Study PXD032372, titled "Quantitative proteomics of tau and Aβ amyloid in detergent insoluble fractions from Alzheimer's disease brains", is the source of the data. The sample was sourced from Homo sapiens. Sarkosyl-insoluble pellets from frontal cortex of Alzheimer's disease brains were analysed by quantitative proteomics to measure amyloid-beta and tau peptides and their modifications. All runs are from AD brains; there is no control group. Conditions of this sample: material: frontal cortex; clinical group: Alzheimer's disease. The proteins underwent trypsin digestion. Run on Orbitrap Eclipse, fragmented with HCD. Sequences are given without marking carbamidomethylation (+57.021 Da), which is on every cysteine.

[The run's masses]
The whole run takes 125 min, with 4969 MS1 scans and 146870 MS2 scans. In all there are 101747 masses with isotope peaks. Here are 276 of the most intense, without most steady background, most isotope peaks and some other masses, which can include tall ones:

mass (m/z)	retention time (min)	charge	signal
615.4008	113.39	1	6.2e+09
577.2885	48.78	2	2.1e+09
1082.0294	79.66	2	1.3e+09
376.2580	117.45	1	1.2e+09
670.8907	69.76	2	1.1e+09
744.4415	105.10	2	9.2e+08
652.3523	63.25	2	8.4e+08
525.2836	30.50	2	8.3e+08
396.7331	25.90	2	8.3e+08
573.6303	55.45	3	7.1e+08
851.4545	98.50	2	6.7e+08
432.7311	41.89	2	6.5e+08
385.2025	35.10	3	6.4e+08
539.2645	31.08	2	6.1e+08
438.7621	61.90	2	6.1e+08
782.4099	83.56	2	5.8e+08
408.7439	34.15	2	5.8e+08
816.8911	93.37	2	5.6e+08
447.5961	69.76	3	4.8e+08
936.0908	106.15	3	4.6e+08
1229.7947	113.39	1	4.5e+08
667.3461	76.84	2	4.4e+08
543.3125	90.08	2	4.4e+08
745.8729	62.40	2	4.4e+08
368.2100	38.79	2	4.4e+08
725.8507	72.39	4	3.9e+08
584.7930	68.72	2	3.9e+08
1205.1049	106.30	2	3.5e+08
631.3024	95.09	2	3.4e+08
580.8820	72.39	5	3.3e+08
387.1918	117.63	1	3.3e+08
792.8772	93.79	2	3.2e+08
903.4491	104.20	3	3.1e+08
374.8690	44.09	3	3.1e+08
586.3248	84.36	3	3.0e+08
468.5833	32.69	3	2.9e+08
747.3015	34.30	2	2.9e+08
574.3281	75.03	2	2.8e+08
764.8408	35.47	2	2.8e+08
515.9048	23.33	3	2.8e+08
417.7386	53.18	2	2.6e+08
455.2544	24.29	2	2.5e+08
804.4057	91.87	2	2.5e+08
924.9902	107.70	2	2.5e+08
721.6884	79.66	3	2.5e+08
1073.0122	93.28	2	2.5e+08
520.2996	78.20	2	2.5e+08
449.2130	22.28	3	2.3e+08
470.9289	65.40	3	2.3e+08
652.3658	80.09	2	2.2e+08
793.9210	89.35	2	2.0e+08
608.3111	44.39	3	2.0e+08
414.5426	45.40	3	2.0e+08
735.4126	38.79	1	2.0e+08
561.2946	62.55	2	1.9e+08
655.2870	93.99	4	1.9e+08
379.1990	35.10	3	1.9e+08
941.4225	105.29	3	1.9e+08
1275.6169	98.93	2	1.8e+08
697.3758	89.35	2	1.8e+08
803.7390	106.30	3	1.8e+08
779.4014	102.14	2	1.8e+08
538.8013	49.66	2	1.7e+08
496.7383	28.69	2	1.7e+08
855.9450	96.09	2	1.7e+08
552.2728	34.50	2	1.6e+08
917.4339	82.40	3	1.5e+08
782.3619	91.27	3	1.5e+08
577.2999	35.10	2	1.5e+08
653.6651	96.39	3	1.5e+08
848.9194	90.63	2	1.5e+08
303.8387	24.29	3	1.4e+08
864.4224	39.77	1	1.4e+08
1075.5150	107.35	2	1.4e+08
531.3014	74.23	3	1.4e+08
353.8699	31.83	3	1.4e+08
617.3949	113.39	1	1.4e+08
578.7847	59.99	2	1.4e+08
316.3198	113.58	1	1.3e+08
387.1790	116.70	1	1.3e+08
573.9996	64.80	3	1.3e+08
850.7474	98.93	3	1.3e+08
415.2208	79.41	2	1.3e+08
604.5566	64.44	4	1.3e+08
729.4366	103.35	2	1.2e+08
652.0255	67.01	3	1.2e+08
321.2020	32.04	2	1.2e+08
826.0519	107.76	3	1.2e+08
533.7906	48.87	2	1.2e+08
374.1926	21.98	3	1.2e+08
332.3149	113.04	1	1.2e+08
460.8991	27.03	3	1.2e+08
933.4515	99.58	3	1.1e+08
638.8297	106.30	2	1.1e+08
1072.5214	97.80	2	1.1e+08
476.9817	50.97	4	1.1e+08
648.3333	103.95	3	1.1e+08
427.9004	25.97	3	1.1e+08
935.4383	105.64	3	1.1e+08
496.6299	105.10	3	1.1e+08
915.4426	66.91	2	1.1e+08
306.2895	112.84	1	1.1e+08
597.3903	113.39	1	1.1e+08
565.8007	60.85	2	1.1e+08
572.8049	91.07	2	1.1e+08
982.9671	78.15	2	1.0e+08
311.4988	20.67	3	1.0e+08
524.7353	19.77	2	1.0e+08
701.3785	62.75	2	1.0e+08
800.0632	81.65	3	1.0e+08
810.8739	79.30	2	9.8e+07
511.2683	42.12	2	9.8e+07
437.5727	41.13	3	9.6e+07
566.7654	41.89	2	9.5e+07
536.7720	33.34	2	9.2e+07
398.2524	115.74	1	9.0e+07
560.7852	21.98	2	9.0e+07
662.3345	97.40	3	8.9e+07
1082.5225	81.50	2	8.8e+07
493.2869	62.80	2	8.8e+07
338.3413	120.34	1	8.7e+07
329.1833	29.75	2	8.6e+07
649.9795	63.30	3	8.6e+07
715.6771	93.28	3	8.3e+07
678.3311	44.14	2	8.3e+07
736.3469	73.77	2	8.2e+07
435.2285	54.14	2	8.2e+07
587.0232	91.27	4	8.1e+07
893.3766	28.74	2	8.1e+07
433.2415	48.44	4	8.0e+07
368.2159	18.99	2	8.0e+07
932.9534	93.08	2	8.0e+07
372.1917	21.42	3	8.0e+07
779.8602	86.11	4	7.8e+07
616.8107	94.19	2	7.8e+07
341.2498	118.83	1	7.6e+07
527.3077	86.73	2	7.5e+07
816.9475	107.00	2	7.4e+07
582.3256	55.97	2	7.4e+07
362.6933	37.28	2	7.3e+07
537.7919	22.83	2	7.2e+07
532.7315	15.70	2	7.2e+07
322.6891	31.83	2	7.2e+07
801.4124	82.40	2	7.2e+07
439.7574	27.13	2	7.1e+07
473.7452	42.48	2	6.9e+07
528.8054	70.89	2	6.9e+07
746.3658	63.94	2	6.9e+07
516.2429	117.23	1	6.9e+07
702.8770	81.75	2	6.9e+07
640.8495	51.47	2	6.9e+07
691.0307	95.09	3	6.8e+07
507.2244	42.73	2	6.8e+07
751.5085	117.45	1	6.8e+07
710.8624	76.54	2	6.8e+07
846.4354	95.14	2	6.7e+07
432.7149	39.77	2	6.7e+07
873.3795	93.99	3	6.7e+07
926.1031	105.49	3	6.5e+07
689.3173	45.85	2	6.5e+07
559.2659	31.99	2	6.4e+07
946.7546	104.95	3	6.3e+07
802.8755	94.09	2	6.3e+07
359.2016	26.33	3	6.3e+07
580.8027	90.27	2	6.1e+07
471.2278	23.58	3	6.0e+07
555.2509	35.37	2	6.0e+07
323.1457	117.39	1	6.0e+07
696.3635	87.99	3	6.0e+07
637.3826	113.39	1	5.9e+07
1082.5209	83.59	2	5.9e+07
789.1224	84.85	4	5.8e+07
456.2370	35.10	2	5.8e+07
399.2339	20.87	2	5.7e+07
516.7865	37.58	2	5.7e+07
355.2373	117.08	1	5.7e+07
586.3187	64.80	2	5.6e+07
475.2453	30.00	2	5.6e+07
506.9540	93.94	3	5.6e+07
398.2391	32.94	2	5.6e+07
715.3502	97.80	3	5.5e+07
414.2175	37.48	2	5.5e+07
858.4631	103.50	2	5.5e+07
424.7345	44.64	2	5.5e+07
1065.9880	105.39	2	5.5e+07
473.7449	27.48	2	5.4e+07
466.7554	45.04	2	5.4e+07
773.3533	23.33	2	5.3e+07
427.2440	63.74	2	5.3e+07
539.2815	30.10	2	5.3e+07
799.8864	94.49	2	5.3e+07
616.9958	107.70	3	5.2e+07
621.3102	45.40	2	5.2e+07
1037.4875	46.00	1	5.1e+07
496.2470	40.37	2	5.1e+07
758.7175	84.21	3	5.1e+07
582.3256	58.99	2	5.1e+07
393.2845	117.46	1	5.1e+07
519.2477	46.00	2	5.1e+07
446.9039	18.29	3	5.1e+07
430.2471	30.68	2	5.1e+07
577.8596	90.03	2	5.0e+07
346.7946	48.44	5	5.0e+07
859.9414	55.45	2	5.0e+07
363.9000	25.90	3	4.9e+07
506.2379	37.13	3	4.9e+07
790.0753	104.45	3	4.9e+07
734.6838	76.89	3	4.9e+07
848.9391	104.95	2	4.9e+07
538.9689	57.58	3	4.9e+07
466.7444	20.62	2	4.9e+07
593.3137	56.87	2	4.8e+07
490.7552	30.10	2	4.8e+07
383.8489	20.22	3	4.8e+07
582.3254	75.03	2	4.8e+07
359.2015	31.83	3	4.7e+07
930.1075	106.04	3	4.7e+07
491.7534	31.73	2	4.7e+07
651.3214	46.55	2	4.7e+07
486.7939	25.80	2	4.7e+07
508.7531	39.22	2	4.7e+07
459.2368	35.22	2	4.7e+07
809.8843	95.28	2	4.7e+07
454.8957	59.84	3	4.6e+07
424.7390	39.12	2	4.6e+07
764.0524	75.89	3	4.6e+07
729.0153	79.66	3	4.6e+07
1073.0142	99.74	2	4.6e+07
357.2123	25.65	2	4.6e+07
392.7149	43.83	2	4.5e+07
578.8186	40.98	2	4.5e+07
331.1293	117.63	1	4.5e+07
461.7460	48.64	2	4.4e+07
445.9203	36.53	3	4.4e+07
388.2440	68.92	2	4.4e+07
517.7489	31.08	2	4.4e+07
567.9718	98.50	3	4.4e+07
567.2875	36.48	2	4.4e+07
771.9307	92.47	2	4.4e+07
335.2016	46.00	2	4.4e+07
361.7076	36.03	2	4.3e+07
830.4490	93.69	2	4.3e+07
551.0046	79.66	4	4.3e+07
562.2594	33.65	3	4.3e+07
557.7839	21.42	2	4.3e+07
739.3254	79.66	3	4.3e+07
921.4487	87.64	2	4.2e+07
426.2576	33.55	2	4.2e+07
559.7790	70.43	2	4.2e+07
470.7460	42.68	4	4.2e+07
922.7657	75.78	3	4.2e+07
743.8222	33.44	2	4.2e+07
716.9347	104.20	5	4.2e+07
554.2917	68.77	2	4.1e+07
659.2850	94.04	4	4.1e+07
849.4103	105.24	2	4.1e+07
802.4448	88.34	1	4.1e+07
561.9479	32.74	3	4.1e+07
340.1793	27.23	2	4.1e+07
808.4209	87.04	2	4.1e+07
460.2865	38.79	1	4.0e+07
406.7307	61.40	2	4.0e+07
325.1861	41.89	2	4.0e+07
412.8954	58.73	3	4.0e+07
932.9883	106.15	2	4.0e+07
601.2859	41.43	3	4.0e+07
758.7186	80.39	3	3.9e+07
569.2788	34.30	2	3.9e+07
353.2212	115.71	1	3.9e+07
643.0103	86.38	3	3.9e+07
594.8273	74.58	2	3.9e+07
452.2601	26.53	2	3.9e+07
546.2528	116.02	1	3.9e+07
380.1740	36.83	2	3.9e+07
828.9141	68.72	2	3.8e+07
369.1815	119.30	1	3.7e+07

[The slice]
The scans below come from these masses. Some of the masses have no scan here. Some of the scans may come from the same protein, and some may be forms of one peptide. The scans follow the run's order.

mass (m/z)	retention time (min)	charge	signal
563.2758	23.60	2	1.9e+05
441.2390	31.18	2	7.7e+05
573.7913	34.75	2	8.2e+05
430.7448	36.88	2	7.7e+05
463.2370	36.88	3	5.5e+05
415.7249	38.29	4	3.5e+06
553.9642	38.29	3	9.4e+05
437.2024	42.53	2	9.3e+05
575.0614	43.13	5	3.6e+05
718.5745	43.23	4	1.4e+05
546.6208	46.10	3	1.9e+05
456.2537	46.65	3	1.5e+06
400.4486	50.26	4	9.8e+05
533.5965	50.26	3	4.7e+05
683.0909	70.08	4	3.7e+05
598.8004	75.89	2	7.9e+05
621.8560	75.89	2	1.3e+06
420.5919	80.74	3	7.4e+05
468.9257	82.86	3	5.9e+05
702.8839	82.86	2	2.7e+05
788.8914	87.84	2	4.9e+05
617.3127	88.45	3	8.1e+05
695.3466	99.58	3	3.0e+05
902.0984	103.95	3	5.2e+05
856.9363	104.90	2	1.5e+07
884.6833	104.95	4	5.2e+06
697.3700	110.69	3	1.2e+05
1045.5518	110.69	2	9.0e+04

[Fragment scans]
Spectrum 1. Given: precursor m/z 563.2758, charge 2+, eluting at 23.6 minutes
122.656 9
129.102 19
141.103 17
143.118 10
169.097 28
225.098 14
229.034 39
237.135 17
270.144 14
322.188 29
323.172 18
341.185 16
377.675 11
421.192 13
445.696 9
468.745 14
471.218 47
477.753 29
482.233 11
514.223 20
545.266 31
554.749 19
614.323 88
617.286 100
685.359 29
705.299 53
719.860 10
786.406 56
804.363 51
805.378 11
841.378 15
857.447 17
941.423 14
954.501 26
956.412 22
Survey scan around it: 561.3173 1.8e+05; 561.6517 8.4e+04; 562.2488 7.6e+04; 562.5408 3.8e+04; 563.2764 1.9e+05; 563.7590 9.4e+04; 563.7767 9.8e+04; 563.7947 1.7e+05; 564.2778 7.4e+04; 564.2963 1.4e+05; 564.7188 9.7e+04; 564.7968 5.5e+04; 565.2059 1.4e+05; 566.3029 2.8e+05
Fragment matches:
- 545.266: y5
- 705.299: y6 +C
- 804.363: y7 +V
- 941.423: y8 +H
- 471.218: y8^2+
- 322.188: b3 +ALH
Best candidate: ALHVCPESGR
Confidence: 90%
Competing matches: none in contention
Likely interfering peptide: ATPATAPGTSPR (2+), giving b3 270.144, y6 614.323, y7 685.359, y8 786.406, y9 857.447, y10 954.501

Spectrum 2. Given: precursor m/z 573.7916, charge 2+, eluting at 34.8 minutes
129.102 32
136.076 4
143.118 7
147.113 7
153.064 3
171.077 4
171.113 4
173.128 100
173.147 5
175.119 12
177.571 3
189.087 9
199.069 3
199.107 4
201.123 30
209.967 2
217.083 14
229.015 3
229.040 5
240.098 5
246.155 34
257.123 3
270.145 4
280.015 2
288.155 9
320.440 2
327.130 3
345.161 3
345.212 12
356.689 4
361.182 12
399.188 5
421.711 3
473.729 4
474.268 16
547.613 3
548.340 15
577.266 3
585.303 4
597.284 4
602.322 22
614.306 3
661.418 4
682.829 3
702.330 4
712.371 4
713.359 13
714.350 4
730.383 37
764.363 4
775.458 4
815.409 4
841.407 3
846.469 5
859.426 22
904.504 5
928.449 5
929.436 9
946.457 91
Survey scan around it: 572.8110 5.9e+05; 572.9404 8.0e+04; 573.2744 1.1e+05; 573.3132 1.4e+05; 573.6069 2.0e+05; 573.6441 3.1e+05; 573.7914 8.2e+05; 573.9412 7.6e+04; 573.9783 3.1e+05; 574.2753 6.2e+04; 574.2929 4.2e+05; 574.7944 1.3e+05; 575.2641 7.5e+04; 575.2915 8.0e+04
Fragment matches:
- 175.119: y1 +R
- 246.155: y2 +A
- 361.182: y3 +D
- 474.268: y4 +L
- 602.322: y5 +Q
- 730.383: y6 +Q
- 859.426: y7 +E
- 946.457: y8 +S
- 473.729: y8^2+
- 201.123: b2 +SL
- 288.155: b3 +S
- 585.303: y5-NH3
- 712.371: y6-H2O
- 713.359: y6-NH3
- 356.689: y6-H2O^2+
- 841.407: y7-H2O
- 928.449: y8-H2O
- 929.436: y8-NH3
- 270.145: b3-H2O
- 399.188: b4-H2O
- 173.128: a2
- 189.087: int SE-CO
- 199.069: int SE-H2O
- 217.083: int SE
- 257.123: int QQ
Best candidate: SLSEQQLDAR
Confidence: 99%
Competing matches: none in contention

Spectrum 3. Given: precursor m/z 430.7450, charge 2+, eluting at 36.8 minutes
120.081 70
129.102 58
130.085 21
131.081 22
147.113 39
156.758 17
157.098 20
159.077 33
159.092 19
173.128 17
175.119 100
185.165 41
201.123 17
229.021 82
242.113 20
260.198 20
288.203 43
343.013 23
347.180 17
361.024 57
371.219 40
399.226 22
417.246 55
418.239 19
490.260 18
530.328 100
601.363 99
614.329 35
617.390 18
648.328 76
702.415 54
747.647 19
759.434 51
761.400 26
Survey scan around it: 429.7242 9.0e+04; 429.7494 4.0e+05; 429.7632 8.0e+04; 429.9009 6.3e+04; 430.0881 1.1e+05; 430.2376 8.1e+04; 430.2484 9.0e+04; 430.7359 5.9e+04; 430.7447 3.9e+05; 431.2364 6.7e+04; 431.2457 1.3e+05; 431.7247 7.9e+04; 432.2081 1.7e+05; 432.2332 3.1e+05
Fragment matches:
- 175.119: y1 +R
- 288.203: y2 +I
- 417.246: y3 +E
- 530.328: y4 +L
- 601.363: y5 +A
- 702.415: y6 +T
- 759.434: y7 +G
- 159.077: b2 +TG
- 371.219: y7-H2O^2+
- 242.113: b3-H2O
- 131.081: a2
Best candidate: TGTALEIR
Confidence: 99%
Competing matches: none in contention

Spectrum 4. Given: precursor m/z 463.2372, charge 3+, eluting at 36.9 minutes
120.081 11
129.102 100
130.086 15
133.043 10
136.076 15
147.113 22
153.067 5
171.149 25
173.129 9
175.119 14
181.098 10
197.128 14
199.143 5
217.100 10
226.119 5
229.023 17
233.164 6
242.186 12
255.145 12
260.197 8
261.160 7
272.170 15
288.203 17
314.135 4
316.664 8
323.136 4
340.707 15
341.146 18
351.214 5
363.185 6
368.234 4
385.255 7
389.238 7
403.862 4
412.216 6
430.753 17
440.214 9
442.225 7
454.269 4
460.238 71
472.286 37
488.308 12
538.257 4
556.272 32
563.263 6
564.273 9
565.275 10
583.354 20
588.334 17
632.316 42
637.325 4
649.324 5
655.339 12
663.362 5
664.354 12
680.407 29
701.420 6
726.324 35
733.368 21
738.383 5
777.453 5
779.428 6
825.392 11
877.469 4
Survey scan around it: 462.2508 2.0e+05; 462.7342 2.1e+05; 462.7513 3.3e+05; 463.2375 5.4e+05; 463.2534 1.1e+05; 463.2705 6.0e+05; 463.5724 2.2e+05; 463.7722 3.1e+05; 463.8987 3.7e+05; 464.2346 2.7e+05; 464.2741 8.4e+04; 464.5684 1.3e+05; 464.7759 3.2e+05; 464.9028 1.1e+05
Fragment matches:
- 175.119: y1 +R
- 272.170: y2 +P
- 385.255: y3 +L
- 472.286: y4 +S
- 632.316: y5 +C
- 316.664: y5^2+
- 733.368: y6 +T
- 538.257: y10^2+
- 556.272: b6
- 655.339: b7 +V
- 255.145: y2-NH3
- 637.325: b7-H2O
- 738.383: b8-H2O
- 226.119: int PGA
- 341.146: int PGAD
- 440.214: int PGADV
- 133.043: imm. C(cam)
Best candidate: KSPGADVTCSLPR
Confidence: 99%
Competing matches: none in contention

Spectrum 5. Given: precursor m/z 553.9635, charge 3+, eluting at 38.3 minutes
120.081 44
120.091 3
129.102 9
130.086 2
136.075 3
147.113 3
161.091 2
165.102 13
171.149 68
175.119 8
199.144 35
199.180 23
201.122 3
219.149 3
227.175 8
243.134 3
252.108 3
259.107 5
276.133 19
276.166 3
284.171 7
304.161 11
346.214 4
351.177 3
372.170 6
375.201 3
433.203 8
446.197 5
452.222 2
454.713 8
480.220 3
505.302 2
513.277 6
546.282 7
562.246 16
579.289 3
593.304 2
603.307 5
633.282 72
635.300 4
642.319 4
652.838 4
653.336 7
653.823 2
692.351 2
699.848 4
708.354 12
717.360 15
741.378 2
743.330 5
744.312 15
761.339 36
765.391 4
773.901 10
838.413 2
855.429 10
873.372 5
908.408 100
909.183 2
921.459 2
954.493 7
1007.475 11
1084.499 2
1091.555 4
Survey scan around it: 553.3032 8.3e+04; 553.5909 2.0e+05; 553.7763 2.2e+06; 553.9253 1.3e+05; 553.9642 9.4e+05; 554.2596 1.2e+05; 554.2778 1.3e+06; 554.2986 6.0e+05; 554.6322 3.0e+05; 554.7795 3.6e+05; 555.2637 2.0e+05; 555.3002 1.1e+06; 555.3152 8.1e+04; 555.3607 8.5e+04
Fragment matches:
- 147.113: y1 +K
- 284.171: y2 +H
- 513.277: y5 +GAT
- 642.319: y6 +E
- 855.429: y8 +NV
- 954.493: y9 +V
- 1091.555: y10 +H
- 546.282: y10^2+
- 603.307: y11^2+ +N
- 652.838: y12^2+ +V
- 717.360: y13^2+ +E
- 773.901: y14^2+ +L
- 227.175: b2 +IL
- 129.102: y1-H2O
- 130.086: y1-NH3
- 708.354: y13-H2O^2+
- 765.391: y14-NH3^2+
- 199.180: a2
Best candidate: ILEVNHVNVEGATHK
Confidence: 99%
Competing matches: none in contention
Likely interfering peptide: VVFQAEEER (2+), giving y1 175.119, b2 199.144, y2 304.161, b3 346.214, y3 433.203, y4 562.246, y5 633.282, y6 761.339, y7 908.408, y8 1007.475

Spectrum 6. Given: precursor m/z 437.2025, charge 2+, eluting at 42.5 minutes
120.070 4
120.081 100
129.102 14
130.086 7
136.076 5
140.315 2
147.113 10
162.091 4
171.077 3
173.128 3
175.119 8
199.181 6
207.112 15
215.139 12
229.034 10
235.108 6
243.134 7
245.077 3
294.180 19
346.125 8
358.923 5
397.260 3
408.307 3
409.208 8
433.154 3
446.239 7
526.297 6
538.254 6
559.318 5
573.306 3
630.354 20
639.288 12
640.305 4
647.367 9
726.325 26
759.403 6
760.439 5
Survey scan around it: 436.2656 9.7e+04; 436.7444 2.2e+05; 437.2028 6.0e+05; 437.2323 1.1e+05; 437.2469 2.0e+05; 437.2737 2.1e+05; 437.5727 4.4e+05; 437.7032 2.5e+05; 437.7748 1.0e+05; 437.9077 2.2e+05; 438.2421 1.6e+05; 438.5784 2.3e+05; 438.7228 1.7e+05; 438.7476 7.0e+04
Fragment matches:
- 147.113: y1 +K
- 294.180: y2 +F
- 409.208: y3 +D
- 538.254: y4 +E
- 639.288: y5 +T
- 726.325: y6 +S
- 235.108: b2 +FS
- 129.102: y1-H2O
- 130.086: y1-NH3
- 207.112: a2
- 245.077: int ED
- 346.125: int TED
- 433.154: int STED
- 120.081: imm. F
Best candidate: FSTEDFK
Confidence: 99%
Competing matches: none in contention

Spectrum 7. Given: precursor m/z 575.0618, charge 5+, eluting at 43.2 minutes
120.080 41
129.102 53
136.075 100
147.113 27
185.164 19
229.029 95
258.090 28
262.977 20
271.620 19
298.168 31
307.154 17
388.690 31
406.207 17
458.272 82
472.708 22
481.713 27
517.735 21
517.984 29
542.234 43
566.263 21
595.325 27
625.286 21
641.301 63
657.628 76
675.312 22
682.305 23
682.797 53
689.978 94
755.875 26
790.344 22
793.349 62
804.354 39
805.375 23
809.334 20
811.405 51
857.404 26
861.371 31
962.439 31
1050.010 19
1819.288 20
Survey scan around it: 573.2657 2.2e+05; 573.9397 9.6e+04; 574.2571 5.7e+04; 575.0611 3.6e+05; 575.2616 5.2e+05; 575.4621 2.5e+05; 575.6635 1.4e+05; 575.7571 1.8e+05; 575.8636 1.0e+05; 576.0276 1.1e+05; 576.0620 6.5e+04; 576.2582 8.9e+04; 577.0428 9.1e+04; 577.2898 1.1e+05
Fragment matches:
- 458.272: y4
- 595.325: y5 +H
- 298.168: y5^2+
- 811.405: y7 +SE
- 406.207: y7^2+
- 793.349: y14^2+
- 857.404: y15^2+ +K
- 657.628: y17^3+ +PC
- 689.978: y18^3+ +P
- 542.234: b4
- 271.620: b4^2+
- 641.301: b5 +V
- 258.090: int PC
- 120.080: imm. F
- 136.075: imm. Y
Best candidate: FQHEVYPPCKPDCDSSLSEHPVSR
Confidence: 90%
Competing matches: none in contention

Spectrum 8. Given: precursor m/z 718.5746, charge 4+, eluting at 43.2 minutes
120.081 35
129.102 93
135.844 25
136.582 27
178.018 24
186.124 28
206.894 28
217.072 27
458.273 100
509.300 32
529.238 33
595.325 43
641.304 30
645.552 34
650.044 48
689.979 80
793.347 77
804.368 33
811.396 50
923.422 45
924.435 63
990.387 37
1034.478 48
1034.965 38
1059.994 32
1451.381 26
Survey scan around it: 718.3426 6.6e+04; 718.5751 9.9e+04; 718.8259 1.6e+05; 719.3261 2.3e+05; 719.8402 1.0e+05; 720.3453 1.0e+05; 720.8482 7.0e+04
The same neutral mass as scan 7, in a different charge state and at about the same time. The peaks in common include scan 7's b5, y4, y5, y7, y14^2+ and y18^3+.
Fragment matches:
- 458.273: y4
- 595.325: y5 +H
- 811.396: y7 +SE
- 793.347: y14^2+
- 529.238: y14^3+
- 1034.478: y18^2+
- 689.979: y18^3+
- 641.304: b5
- 804.368: b6 +Y
- 120.081: imm. F
Best candidate: FQHEVYPPCKPDCDSSLSEHPVSR
Confidence: 90%
Competing matches: none in contention

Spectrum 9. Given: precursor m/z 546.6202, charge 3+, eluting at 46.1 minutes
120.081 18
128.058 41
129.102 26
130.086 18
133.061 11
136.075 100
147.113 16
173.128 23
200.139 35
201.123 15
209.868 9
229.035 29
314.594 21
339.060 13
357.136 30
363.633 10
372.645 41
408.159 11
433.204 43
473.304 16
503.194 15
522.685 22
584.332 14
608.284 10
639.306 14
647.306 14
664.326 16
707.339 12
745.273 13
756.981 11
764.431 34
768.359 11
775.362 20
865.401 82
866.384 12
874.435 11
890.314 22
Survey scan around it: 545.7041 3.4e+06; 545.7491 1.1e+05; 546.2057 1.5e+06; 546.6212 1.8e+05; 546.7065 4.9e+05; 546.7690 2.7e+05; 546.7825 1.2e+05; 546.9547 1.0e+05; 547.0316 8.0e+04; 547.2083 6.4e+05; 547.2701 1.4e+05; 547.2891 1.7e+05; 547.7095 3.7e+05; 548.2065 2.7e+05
Fragment matches:
- 147.113: y1 +K
- 473.304: y5
- 764.431: y7 +YQ
- 647.306: b6
- 775.362: b7 +Q
- 874.435: b8 +V
- 129.102: y1-H2O
- 130.086: y1-NH3
- 200.139: y2-H2O
- 201.123: y2-NH3
- 584.332: y6-NH3
- 136.075: imm. Y
Best candidate: KNSTTDQVYQAIAAK
Confidence: 90%
Competing matches: none in contention

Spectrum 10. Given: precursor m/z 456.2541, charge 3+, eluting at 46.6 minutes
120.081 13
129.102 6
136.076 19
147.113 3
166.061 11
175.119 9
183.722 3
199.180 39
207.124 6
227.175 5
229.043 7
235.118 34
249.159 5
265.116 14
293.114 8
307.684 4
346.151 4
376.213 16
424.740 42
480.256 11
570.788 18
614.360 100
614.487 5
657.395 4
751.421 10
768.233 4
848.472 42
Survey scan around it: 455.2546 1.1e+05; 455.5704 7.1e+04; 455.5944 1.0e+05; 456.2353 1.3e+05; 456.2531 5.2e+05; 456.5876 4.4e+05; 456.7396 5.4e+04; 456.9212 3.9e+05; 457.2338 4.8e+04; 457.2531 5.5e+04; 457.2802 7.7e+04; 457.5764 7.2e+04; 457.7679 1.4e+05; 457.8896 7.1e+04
Fragment matches:
- 175.119: y1 +R
- 614.360: y5
- 307.684: y5^2+
- 751.421: y6 +H
- 376.213: y6^2+
- 848.472: y7 +P
- 424.740: y7^2+
- 570.788: y9^2+ +YE
- 227.175: b2 +II
- 480.256: y8-H2O^2+
- 199.180: a2
- 207.124: int PH-CO
- 235.118: int PH
- 265.116: int YE-CO
- 293.114: int YE
- 136.076: imm. Y
Best candidate: IIYEPHPQLTR
Confidence: 99%
Competing matches: none in contention

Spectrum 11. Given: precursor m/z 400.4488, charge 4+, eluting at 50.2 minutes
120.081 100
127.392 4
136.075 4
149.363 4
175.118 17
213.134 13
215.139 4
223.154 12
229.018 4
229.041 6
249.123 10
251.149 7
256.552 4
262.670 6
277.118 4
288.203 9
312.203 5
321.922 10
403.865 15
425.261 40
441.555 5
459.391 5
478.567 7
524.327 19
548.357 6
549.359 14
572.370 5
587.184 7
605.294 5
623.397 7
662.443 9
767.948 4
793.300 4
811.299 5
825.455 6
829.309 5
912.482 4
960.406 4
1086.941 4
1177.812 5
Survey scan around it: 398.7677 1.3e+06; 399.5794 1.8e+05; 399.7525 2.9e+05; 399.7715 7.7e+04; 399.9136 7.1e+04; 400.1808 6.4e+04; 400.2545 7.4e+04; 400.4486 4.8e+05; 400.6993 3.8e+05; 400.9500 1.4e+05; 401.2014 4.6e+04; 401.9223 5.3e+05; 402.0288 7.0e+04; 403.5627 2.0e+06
Fragment matches:
- 175.118: y1 +R
- 288.203: y2 +I
- 425.261: y3 +H
- 213.134: y3^2+
- 524.327: y4 +V
- 262.670: y4^2+
- 623.397: y5 +V
- 312.203: y5^2+
- 825.455: y7 +SD
- 912.482: y8 +S
- 605.294: y10^2+ +HC
- 403.865: y10^3+
- 441.555: y11^3+ +L
- 277.118: b2 +FE
- 249.123: a2
- 223.154: int LH-CO
- 251.149: int LH
- 120.081: imm. F
Best candidate: FELHCSSDVVHIR
Confidence: 99%
Competing matches: none in contention

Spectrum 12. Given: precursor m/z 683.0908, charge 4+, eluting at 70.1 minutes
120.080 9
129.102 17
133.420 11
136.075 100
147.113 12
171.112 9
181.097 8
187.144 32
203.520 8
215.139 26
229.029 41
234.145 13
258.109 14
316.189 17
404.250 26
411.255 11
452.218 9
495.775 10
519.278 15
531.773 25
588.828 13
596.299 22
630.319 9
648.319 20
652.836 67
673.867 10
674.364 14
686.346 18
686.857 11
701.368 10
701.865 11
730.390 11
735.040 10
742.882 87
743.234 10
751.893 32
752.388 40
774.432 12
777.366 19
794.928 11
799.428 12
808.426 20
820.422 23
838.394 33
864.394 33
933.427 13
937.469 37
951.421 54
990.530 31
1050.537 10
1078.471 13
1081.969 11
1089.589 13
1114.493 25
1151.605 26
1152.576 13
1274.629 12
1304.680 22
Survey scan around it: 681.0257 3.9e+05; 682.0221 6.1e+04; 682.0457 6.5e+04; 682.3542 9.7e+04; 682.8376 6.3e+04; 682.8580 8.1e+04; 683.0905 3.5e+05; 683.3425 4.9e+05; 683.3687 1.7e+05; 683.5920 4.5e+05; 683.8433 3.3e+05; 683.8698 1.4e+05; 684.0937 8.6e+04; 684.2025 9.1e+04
Fragment matches:
- 147.113: y1 +K
- 234.145: y2 +S
- 404.250: y4 +GL
- 519.278: y5 +D
- 648.319: y6 +E
- 777.366: y7 +E
- 864.394: y8 +S
- 951.421: y9 +S
- 1114.493: y10 +Y
- 531.773: b9^2+
- 1304.680: b11 +LE
- 652.836: b11^2+
- 701.368: b12^2+ +P
- 751.893: b13^2+ +T
- 808.426: b14^2+ +I
- 129.102: y1-H2O
- 630.319: y6-H2O
- 933.427: y9-H2O
- 742.882: b13-H2O^2+
- 799.428: b14-H2O^2+
- 171.112: int GL
- 136.075: imm. Y
- 701.865: b12^2+ M+1
- 752.388: b13^2+ M+1
Best candidate: LPSSTRPHWLEPTIYSSEEDGLSK
Confidence: 99%
Competing matches: none in contention
Likely interfering peptide: TLTIVDTGIGM[Oxidation]TK (2+), giving b2 215.139, b3 316.189, y4 452.218, y8 838.394, y9 937.469, y11 1151.605

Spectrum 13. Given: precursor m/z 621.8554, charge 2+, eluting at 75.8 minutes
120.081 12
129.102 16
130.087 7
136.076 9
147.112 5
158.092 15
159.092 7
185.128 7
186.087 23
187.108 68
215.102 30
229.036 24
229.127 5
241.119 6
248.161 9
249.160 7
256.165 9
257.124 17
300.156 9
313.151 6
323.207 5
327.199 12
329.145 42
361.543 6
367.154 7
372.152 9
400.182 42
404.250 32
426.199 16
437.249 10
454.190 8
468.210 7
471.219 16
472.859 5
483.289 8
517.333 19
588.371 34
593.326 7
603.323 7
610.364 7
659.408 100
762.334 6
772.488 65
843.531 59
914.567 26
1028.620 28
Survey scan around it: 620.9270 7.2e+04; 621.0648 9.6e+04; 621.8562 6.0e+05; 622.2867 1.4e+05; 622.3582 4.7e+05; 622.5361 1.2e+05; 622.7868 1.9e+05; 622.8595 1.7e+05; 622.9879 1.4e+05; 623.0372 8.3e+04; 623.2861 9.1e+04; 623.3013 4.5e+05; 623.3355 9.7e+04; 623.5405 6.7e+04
Fragment matches:
- 147.112: y1 +K
- 248.161: y2 +T
- 404.250: y3 +K[Formyl]
- 517.333: y4 +I
- 588.371: y5 +A
- 659.408: y6 +A
- 772.488: y7 +I
- 843.531: y8 +A
- 914.567: y9 +A
- 215.102: b2 +DV
- 329.145: b3 +N
- 400.182: b4 +A
- 471.219: b5 +A
- 129.102: y1-H2O
- 130.087: y1-NH3
- 454.190: b5-NH3
- 187.108: a2
- 158.092: int NA-CO
- 185.128: int AI
- 186.087: int NA
- 256.165: int AAI
- 257.124: int NAA
- 327.199: int AAIA
Best candidate: DVNAAIAAIK[Formyl]TK
Confidence: 90%
Competing matches: none in contention

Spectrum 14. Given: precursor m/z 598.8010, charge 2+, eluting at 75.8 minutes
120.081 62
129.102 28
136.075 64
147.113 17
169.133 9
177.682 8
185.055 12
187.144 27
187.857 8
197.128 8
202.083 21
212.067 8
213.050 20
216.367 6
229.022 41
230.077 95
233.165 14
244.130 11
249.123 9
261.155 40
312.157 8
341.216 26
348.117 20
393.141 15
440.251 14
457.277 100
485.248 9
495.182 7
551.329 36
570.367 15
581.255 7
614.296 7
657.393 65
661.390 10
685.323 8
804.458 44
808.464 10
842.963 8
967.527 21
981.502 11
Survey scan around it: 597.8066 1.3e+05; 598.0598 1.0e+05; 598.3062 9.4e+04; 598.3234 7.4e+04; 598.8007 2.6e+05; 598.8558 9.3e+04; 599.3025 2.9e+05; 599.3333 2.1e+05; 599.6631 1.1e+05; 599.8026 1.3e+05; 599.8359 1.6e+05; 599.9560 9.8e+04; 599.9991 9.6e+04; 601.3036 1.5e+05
Fragment matches:
- 147.113: y1 +K
- 261.155: y2 +N
- 457.277: y4 +PV
- 657.393: y6 +SL
- 804.458: y7 +F
- 967.527: y8 +Y
- 230.077: b2 +DN
- 393.141: b3 +Y
- 129.102: y1-H2O
- 244.130: y2-NH3
- 440.251: y4-NH3
- 212.067: b2-H2O
- 213.050: b2-NH3
- 202.083: a2
- 169.133: int PV-CO
- 197.128: int PV
- 120.081: imm. F
- 136.075: imm. Y
Best candidate: DNYFSLPVNK
Confidence: 99%
Competing matches: none in contention

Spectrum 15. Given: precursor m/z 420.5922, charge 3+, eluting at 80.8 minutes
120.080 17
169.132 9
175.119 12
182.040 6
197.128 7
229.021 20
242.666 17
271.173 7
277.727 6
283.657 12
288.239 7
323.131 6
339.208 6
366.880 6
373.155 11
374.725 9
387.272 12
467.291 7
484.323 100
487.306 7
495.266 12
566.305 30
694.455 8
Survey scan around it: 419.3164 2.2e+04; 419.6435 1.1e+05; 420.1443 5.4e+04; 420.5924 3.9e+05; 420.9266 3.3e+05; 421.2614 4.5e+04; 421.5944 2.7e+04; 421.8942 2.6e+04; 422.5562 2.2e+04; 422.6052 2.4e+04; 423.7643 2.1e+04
Fragment matches:
- 175.119: y1 +R
- 387.272: y3 +VI
- 484.323: y4 +P
- 242.666: y4^2+
- 694.455: y6 +PI
- 566.305: b5
- 283.657: b5^2+
- 271.173: y2-NH3
- 467.291: y4-NH3
- 169.132: int PV-CO
- 197.128: int PV
- 120.080: imm. F
Best candidate: APLHFPIPVIR
Confidence: 90%
Competing matches: none in contention

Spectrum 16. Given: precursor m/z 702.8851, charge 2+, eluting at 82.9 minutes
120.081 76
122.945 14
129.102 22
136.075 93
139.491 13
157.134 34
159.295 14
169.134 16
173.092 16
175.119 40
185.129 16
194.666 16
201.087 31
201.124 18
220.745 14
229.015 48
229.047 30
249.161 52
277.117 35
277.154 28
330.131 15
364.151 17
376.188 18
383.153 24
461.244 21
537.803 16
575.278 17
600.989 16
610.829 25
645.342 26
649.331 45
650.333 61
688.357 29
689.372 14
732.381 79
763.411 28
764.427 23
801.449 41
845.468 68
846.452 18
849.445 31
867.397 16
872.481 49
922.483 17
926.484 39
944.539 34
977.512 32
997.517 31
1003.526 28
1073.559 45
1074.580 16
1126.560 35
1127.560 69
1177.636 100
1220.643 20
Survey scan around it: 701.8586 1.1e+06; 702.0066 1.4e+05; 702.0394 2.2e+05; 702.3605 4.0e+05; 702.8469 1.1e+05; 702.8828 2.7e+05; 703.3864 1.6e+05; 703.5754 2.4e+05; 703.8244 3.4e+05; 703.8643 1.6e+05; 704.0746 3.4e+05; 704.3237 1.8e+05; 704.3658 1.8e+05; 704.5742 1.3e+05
Fragment matches:
- 175.119: y1 +R
- 645.342: y5
- 732.381: y6 +S
- 845.468: y7 +I
- 944.539: y8 +V
- 1073.559: y9 +E
- 1220.643: y10 +F
- 610.829: y10^2+
- 185.129: b2 +AL
- 461.244: b4 +FE
- 157.134: a2
- 376.188: int FEV
- 120.081: imm. F
Best candidate: ALFEVISHSFVR
Confidence: 99%
Competing matches: none in contention

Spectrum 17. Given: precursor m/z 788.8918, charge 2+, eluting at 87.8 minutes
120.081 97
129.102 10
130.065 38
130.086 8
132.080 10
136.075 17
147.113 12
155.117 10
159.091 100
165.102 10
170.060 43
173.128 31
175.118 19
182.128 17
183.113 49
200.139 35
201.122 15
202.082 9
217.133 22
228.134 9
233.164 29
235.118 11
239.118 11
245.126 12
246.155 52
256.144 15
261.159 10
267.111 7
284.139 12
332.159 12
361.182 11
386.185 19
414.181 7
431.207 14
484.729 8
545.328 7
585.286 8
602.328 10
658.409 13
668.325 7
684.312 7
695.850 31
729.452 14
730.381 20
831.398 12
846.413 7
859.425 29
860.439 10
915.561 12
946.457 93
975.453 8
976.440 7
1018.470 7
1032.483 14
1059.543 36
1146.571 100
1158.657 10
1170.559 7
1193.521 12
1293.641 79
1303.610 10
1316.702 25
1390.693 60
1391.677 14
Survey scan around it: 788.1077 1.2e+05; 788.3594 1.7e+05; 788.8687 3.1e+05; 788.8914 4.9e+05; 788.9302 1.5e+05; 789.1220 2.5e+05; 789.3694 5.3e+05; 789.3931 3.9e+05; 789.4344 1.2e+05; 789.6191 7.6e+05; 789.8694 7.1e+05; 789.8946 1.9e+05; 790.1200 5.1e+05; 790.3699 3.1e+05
Against scan 2, the neutral mass is about 430.20 Da heavier. Recurring here: scan 2's y1, y2, y3, y5, y6, y7 and y8.
Fragment matches:
- 175.118: y1 +R
- 246.155: y2 +A
- 361.182: y3 +D
- 602.328: y5 +QL
- 730.381: y6 +Q
- 859.425: y7 +E
- 946.457: y8 +S
- 1059.543: y9 +L
- 1146.571: y10 +S
- 1293.641: y11 +F
- 1390.693: y12 +P
- 695.850: y12^2+
- 284.139: b2 +WP
- 431.207: b3 +F
- 975.453: b8
- 256.144: a2
- 173.128: int SL-CO
- 183.113: int SL-H2O
- 201.122: int SL
- 217.133: int PF-CO
- 245.126: int PF
- 332.159: int PFS
- 120.081: imm. F
- 159.091: imm. W
Best candidate: WPFSLSEQQLDAR
Confidence: 99%
Competing matches: none in contention
Likely interfering peptide: FISADQSVALGELVK (2+), giving y1 147.113, b2 261.159, y5 545.328, y6 658.409, y7 729.452, y13 1316.702

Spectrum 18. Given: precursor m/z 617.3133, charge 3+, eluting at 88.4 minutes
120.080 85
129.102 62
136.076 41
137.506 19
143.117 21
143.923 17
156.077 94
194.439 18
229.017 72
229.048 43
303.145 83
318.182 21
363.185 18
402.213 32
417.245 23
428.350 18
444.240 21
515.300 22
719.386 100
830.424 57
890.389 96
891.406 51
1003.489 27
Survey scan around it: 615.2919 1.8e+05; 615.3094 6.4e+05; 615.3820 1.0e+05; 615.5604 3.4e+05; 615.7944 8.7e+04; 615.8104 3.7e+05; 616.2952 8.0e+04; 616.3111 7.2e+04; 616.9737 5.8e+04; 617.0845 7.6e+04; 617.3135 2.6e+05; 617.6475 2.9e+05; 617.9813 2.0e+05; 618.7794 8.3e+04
Fragment matches:
- 156.077: y1 +H
- 303.145: y2 +F
- 402.213: y3 +V
- 515.300: y4 +L
- 719.386: y6 +GF
- 444.240: b4
- 890.389: b8
- 1003.489: b9 +L
- 830.424: y7-NH3
- 318.182: int GFL
- 120.080: imm. F
Best candidate: KLSDQCTGLQGFLVFH
Confidence: 99%
Competing matches: none in contention

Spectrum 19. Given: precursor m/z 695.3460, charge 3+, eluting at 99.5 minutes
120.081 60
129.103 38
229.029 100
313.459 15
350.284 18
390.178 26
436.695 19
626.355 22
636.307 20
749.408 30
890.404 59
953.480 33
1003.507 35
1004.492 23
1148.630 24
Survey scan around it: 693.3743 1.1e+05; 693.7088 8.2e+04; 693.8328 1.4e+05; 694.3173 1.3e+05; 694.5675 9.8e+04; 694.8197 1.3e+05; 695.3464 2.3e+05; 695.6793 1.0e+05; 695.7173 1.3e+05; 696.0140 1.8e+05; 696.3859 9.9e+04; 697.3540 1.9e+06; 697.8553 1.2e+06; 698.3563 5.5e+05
Compared with scan 18, this peptide measures about 234.10 Da heavier. Shared peaks include scan 18's b8 and b9. Moved by the same mass: that scan's y1 to 390.178 (y3 here), y3 to 636.307 (y5 here), y4 to 749.408 (y6 here), y6 to 953.480 (y8 here).
Fragment matches:
- 390.178: y3 +HSF
- 636.307: y5 +VF
- 749.408: y6 +L
- 953.480: y8 +GF
- 890.404: b8
- 1003.507: b9 +L
- 436.695: b8-H2O^2+
- 120.081: imm. F
Best candidate: KLSDQCTGLQGFLVFHSF
Confidence: 90%
Competing matches: none in contention

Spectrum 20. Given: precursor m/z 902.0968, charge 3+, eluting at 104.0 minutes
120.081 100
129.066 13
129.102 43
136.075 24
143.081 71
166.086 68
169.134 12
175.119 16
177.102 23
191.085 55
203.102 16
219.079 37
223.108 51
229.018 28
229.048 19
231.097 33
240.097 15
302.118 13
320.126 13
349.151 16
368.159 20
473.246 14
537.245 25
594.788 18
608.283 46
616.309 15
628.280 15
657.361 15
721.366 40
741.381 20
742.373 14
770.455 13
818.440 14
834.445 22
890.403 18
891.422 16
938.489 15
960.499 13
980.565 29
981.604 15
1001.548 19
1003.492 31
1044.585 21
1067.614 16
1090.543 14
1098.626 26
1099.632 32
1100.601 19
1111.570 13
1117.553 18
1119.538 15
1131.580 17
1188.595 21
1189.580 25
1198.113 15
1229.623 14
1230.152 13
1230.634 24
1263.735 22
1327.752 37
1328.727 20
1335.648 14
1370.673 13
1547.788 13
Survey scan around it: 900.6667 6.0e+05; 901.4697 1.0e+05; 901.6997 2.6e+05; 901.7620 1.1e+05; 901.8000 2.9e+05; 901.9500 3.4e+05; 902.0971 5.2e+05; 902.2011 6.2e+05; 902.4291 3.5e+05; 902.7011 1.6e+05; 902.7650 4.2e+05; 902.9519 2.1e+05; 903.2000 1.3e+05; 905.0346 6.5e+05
Fragment matches:
- 166.086: y1 +F
- 223.108: y2 +G
- 890.403: b8
- 1003.492: b9 +L
- 594.788: b11^2+ +QG
- 1335.648: b12 +F
- 1547.788: b14 +LV
- 1090.543: b20^2+
- 349.151: y4-H2O
- 1189.580: b23-NH3^2+
- 120.081: imm. F
Best candidate: KLSDQCTGLQGFLVFHSFGGGTGSGF
Confidence: 90%
Competing matches: none in contention

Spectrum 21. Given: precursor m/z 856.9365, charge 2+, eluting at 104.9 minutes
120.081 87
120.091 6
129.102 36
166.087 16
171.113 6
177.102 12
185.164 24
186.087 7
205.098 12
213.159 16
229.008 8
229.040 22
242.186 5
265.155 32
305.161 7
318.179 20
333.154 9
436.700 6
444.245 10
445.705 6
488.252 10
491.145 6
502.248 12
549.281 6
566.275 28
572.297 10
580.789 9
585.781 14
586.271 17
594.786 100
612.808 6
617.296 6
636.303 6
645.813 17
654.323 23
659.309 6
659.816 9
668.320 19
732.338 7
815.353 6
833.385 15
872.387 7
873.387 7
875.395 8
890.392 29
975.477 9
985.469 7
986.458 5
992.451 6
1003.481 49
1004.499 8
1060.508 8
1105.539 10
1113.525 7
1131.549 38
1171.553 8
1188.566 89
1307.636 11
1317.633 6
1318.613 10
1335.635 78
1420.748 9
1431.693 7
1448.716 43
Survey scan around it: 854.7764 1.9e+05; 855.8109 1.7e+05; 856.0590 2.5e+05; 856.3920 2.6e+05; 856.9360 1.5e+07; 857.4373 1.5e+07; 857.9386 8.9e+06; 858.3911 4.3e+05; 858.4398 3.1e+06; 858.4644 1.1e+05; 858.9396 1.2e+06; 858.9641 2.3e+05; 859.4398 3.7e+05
Compared with scan 18, this peptide measures about 137.06 Da lighter. Recurring here: that scan's b4, b8 and b9. Shifted by that mass: scan 18's y2 to 166.087 (y1 here), y3 to 265.155 (y2 here).
Fragment matches:
- 166.087: y1 +F
- 265.155: y2 +V
- 242.186: b2 +KL
- 444.245: b4 +SD
- 572.297: b5 +Q
- 732.338: b6 +C
- 833.385: b7 +T
- 890.392: b8 +G
- 445.705: b8^2+
- 1003.481: b9 +L
- 502.248: b9^2+
- 1131.549: b10 +Q
- 566.275: b10^2+
- 1188.566: b11 +G
- 594.786: b11^2+
- 1335.635: b12 +F
- 668.320: b12^2+
- 1448.716: b13 +L
- 872.387: b8-H2O
- 873.387: b8-NH3
- 436.700: b8-H2O^2+
- 985.469: b9-H2O
- 986.458: b9-NH3
- 1113.525: b10-H2O
- 1171.553: b11-NH3
- 585.781: b11-H2O^2+
- 586.271: b11-NH3^2+
- 1317.633: b12-H2O
- 1318.613: b12-NH3
- 659.309: b12-H2O^2+
- 659.816: b12-NH3^2+
- 1431.693: b13-NH3
- 1307.636: a12
- 171.113: int GL
- 177.102: int GF-CO
- 185.164: int LV-CO
- 186.087: int QG
- 205.098: int GF
- 213.159: int LV
- 318.179: int GFL
- 333.154: int QGF
- 120.081: imm. F
Best candidate: KLSDQCTGLQGFLVF
Confidence: 99%
Competing matches: none in contention

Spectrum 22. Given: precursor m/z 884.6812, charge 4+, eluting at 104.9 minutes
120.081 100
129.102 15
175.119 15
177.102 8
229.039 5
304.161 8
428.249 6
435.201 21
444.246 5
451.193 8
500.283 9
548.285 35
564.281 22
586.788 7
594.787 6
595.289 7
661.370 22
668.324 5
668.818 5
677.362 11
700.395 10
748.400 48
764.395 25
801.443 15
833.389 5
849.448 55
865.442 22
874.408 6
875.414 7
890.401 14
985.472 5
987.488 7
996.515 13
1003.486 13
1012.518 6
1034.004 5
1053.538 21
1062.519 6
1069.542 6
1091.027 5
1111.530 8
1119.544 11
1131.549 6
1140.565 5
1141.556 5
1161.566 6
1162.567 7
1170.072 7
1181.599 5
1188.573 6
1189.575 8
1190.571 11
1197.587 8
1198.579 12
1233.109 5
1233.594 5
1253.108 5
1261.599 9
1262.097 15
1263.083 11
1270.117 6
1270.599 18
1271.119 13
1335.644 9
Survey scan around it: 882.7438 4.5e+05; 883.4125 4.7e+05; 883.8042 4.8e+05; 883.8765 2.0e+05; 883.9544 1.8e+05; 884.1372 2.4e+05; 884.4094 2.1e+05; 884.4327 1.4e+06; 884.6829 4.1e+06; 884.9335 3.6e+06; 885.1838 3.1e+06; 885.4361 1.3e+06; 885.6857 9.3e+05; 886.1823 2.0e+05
Fragment matches: nothing assigned
Best candidate: unassigned

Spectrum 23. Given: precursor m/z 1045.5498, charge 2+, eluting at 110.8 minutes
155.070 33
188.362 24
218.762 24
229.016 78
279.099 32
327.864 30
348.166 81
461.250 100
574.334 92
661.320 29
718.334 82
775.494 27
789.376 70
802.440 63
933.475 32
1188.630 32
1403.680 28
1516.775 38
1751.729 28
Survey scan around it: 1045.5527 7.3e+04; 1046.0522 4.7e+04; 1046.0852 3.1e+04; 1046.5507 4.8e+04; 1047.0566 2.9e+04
Fragment matches:
- 661.320: y6
- 718.334: y7 +G
- 789.376: y8 +A
- 1403.680: y14
- 1516.775: y15 +L
- 348.166: b3 +[Gln->pyro-Glu]-QVH
- 461.250: b4 +L
- 574.334: b5 +L
- 802.440: b7 +LD
- 933.475: b8 +M
- 1188.630: b11 +LAA
Best candidate: [Gln->pyro-Glu]-QVHLLLDMLAAIAGPENSSK
Confidence: 99%
Competing matches: none in contention

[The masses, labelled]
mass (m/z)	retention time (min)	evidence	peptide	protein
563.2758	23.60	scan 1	ALHVCPESGR	ATG2B
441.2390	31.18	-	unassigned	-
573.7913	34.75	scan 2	SLSEQQLDAR	SNX27
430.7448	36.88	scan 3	TGTALEIR	ATG2B
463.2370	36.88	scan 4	KSPGADVTCSLPR	ATG2B
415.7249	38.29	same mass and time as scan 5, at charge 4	ILEVNHVNVEGATHK	SNX27
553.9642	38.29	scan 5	ILEVNHVNVEGATHK	SNX27
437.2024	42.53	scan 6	FSTEDFK	ATG2B
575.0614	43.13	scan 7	FQHEVYPPCKPDCDSSLSEHPVSR	ATG2B
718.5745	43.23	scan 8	FQHEVYPPCKPDCDSSLSEHPVSR	ATG2B
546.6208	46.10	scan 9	KNSTTDQVYQAIAAK	SNX27
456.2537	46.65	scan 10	IIYEPHPQLTR	ATG2B
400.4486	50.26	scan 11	FELHCSSDVVHIR	ATG2B
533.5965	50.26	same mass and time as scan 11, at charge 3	FELHCSSDVVHIR	ATG2B
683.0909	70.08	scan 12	LPSSTRPHWLEPTIYSSEEDGLSK	ATG2B
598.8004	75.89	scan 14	DNYFSLPVNK	ATG2B
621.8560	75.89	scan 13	DVNAAIAAIK[Formyl]TK	TUBA4A
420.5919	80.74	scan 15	APLHFPIPVIR	ATG2B
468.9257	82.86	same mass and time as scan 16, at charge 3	ALFEVISHSFVR	SNX27
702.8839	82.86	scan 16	ALFEVISHSFVR	SNX27
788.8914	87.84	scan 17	WPFSLSEQQLDAR	SNX27
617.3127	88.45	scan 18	KLSDQCTGLQGFLVFH	TUBA4A
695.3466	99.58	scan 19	KLSDQCTGLQGFLVFHSF	TUBA4A
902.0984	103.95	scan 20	KLSDQCTGLQGFLVFHSFGGGTGSGF	TUBA4A
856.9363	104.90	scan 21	KLSDQCTGLQGFLVF	TUBA4A
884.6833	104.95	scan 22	unassigned	-
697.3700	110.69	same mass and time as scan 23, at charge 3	[Gln->pyro-Glu]-QVHLLLDMLAAIAGPENSSK	ATG2B
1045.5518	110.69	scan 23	[Gln->pyro-Glu]-QVHLLLDMLAAIAGPENSSK	ATG2B

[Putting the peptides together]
- Scans 1, 3, 4, 6, 7, 8, 10, 11, 12, 14, 15 and 23: 11 peptides of Autophagy-related protein 2 homolog B (ATG2B, Q96BY7). These scans cover residues 184-191, 262-272, 326-345, 555-561, 1134-1157, 1335-1347, 1522-1531, 1537-1547, 1617-1640, 1684-1693 and 1742-1754 of its 2078 residues.
- Scans 2, 5, 9, 16 and 17: 5 peptides of Sorting nexin-27 (SNX27, Q96L92). These scans cover residues 101-115, 223-235, 293-307 and 319-330 of its 541 residues.
- Scans 13, 18, 19, 20 and 21: 5 peptides of Tubulin alpha-4A chain (TUBA4A, P68366). These scans cover residues 124-149 and 327-338 of its 448 residues.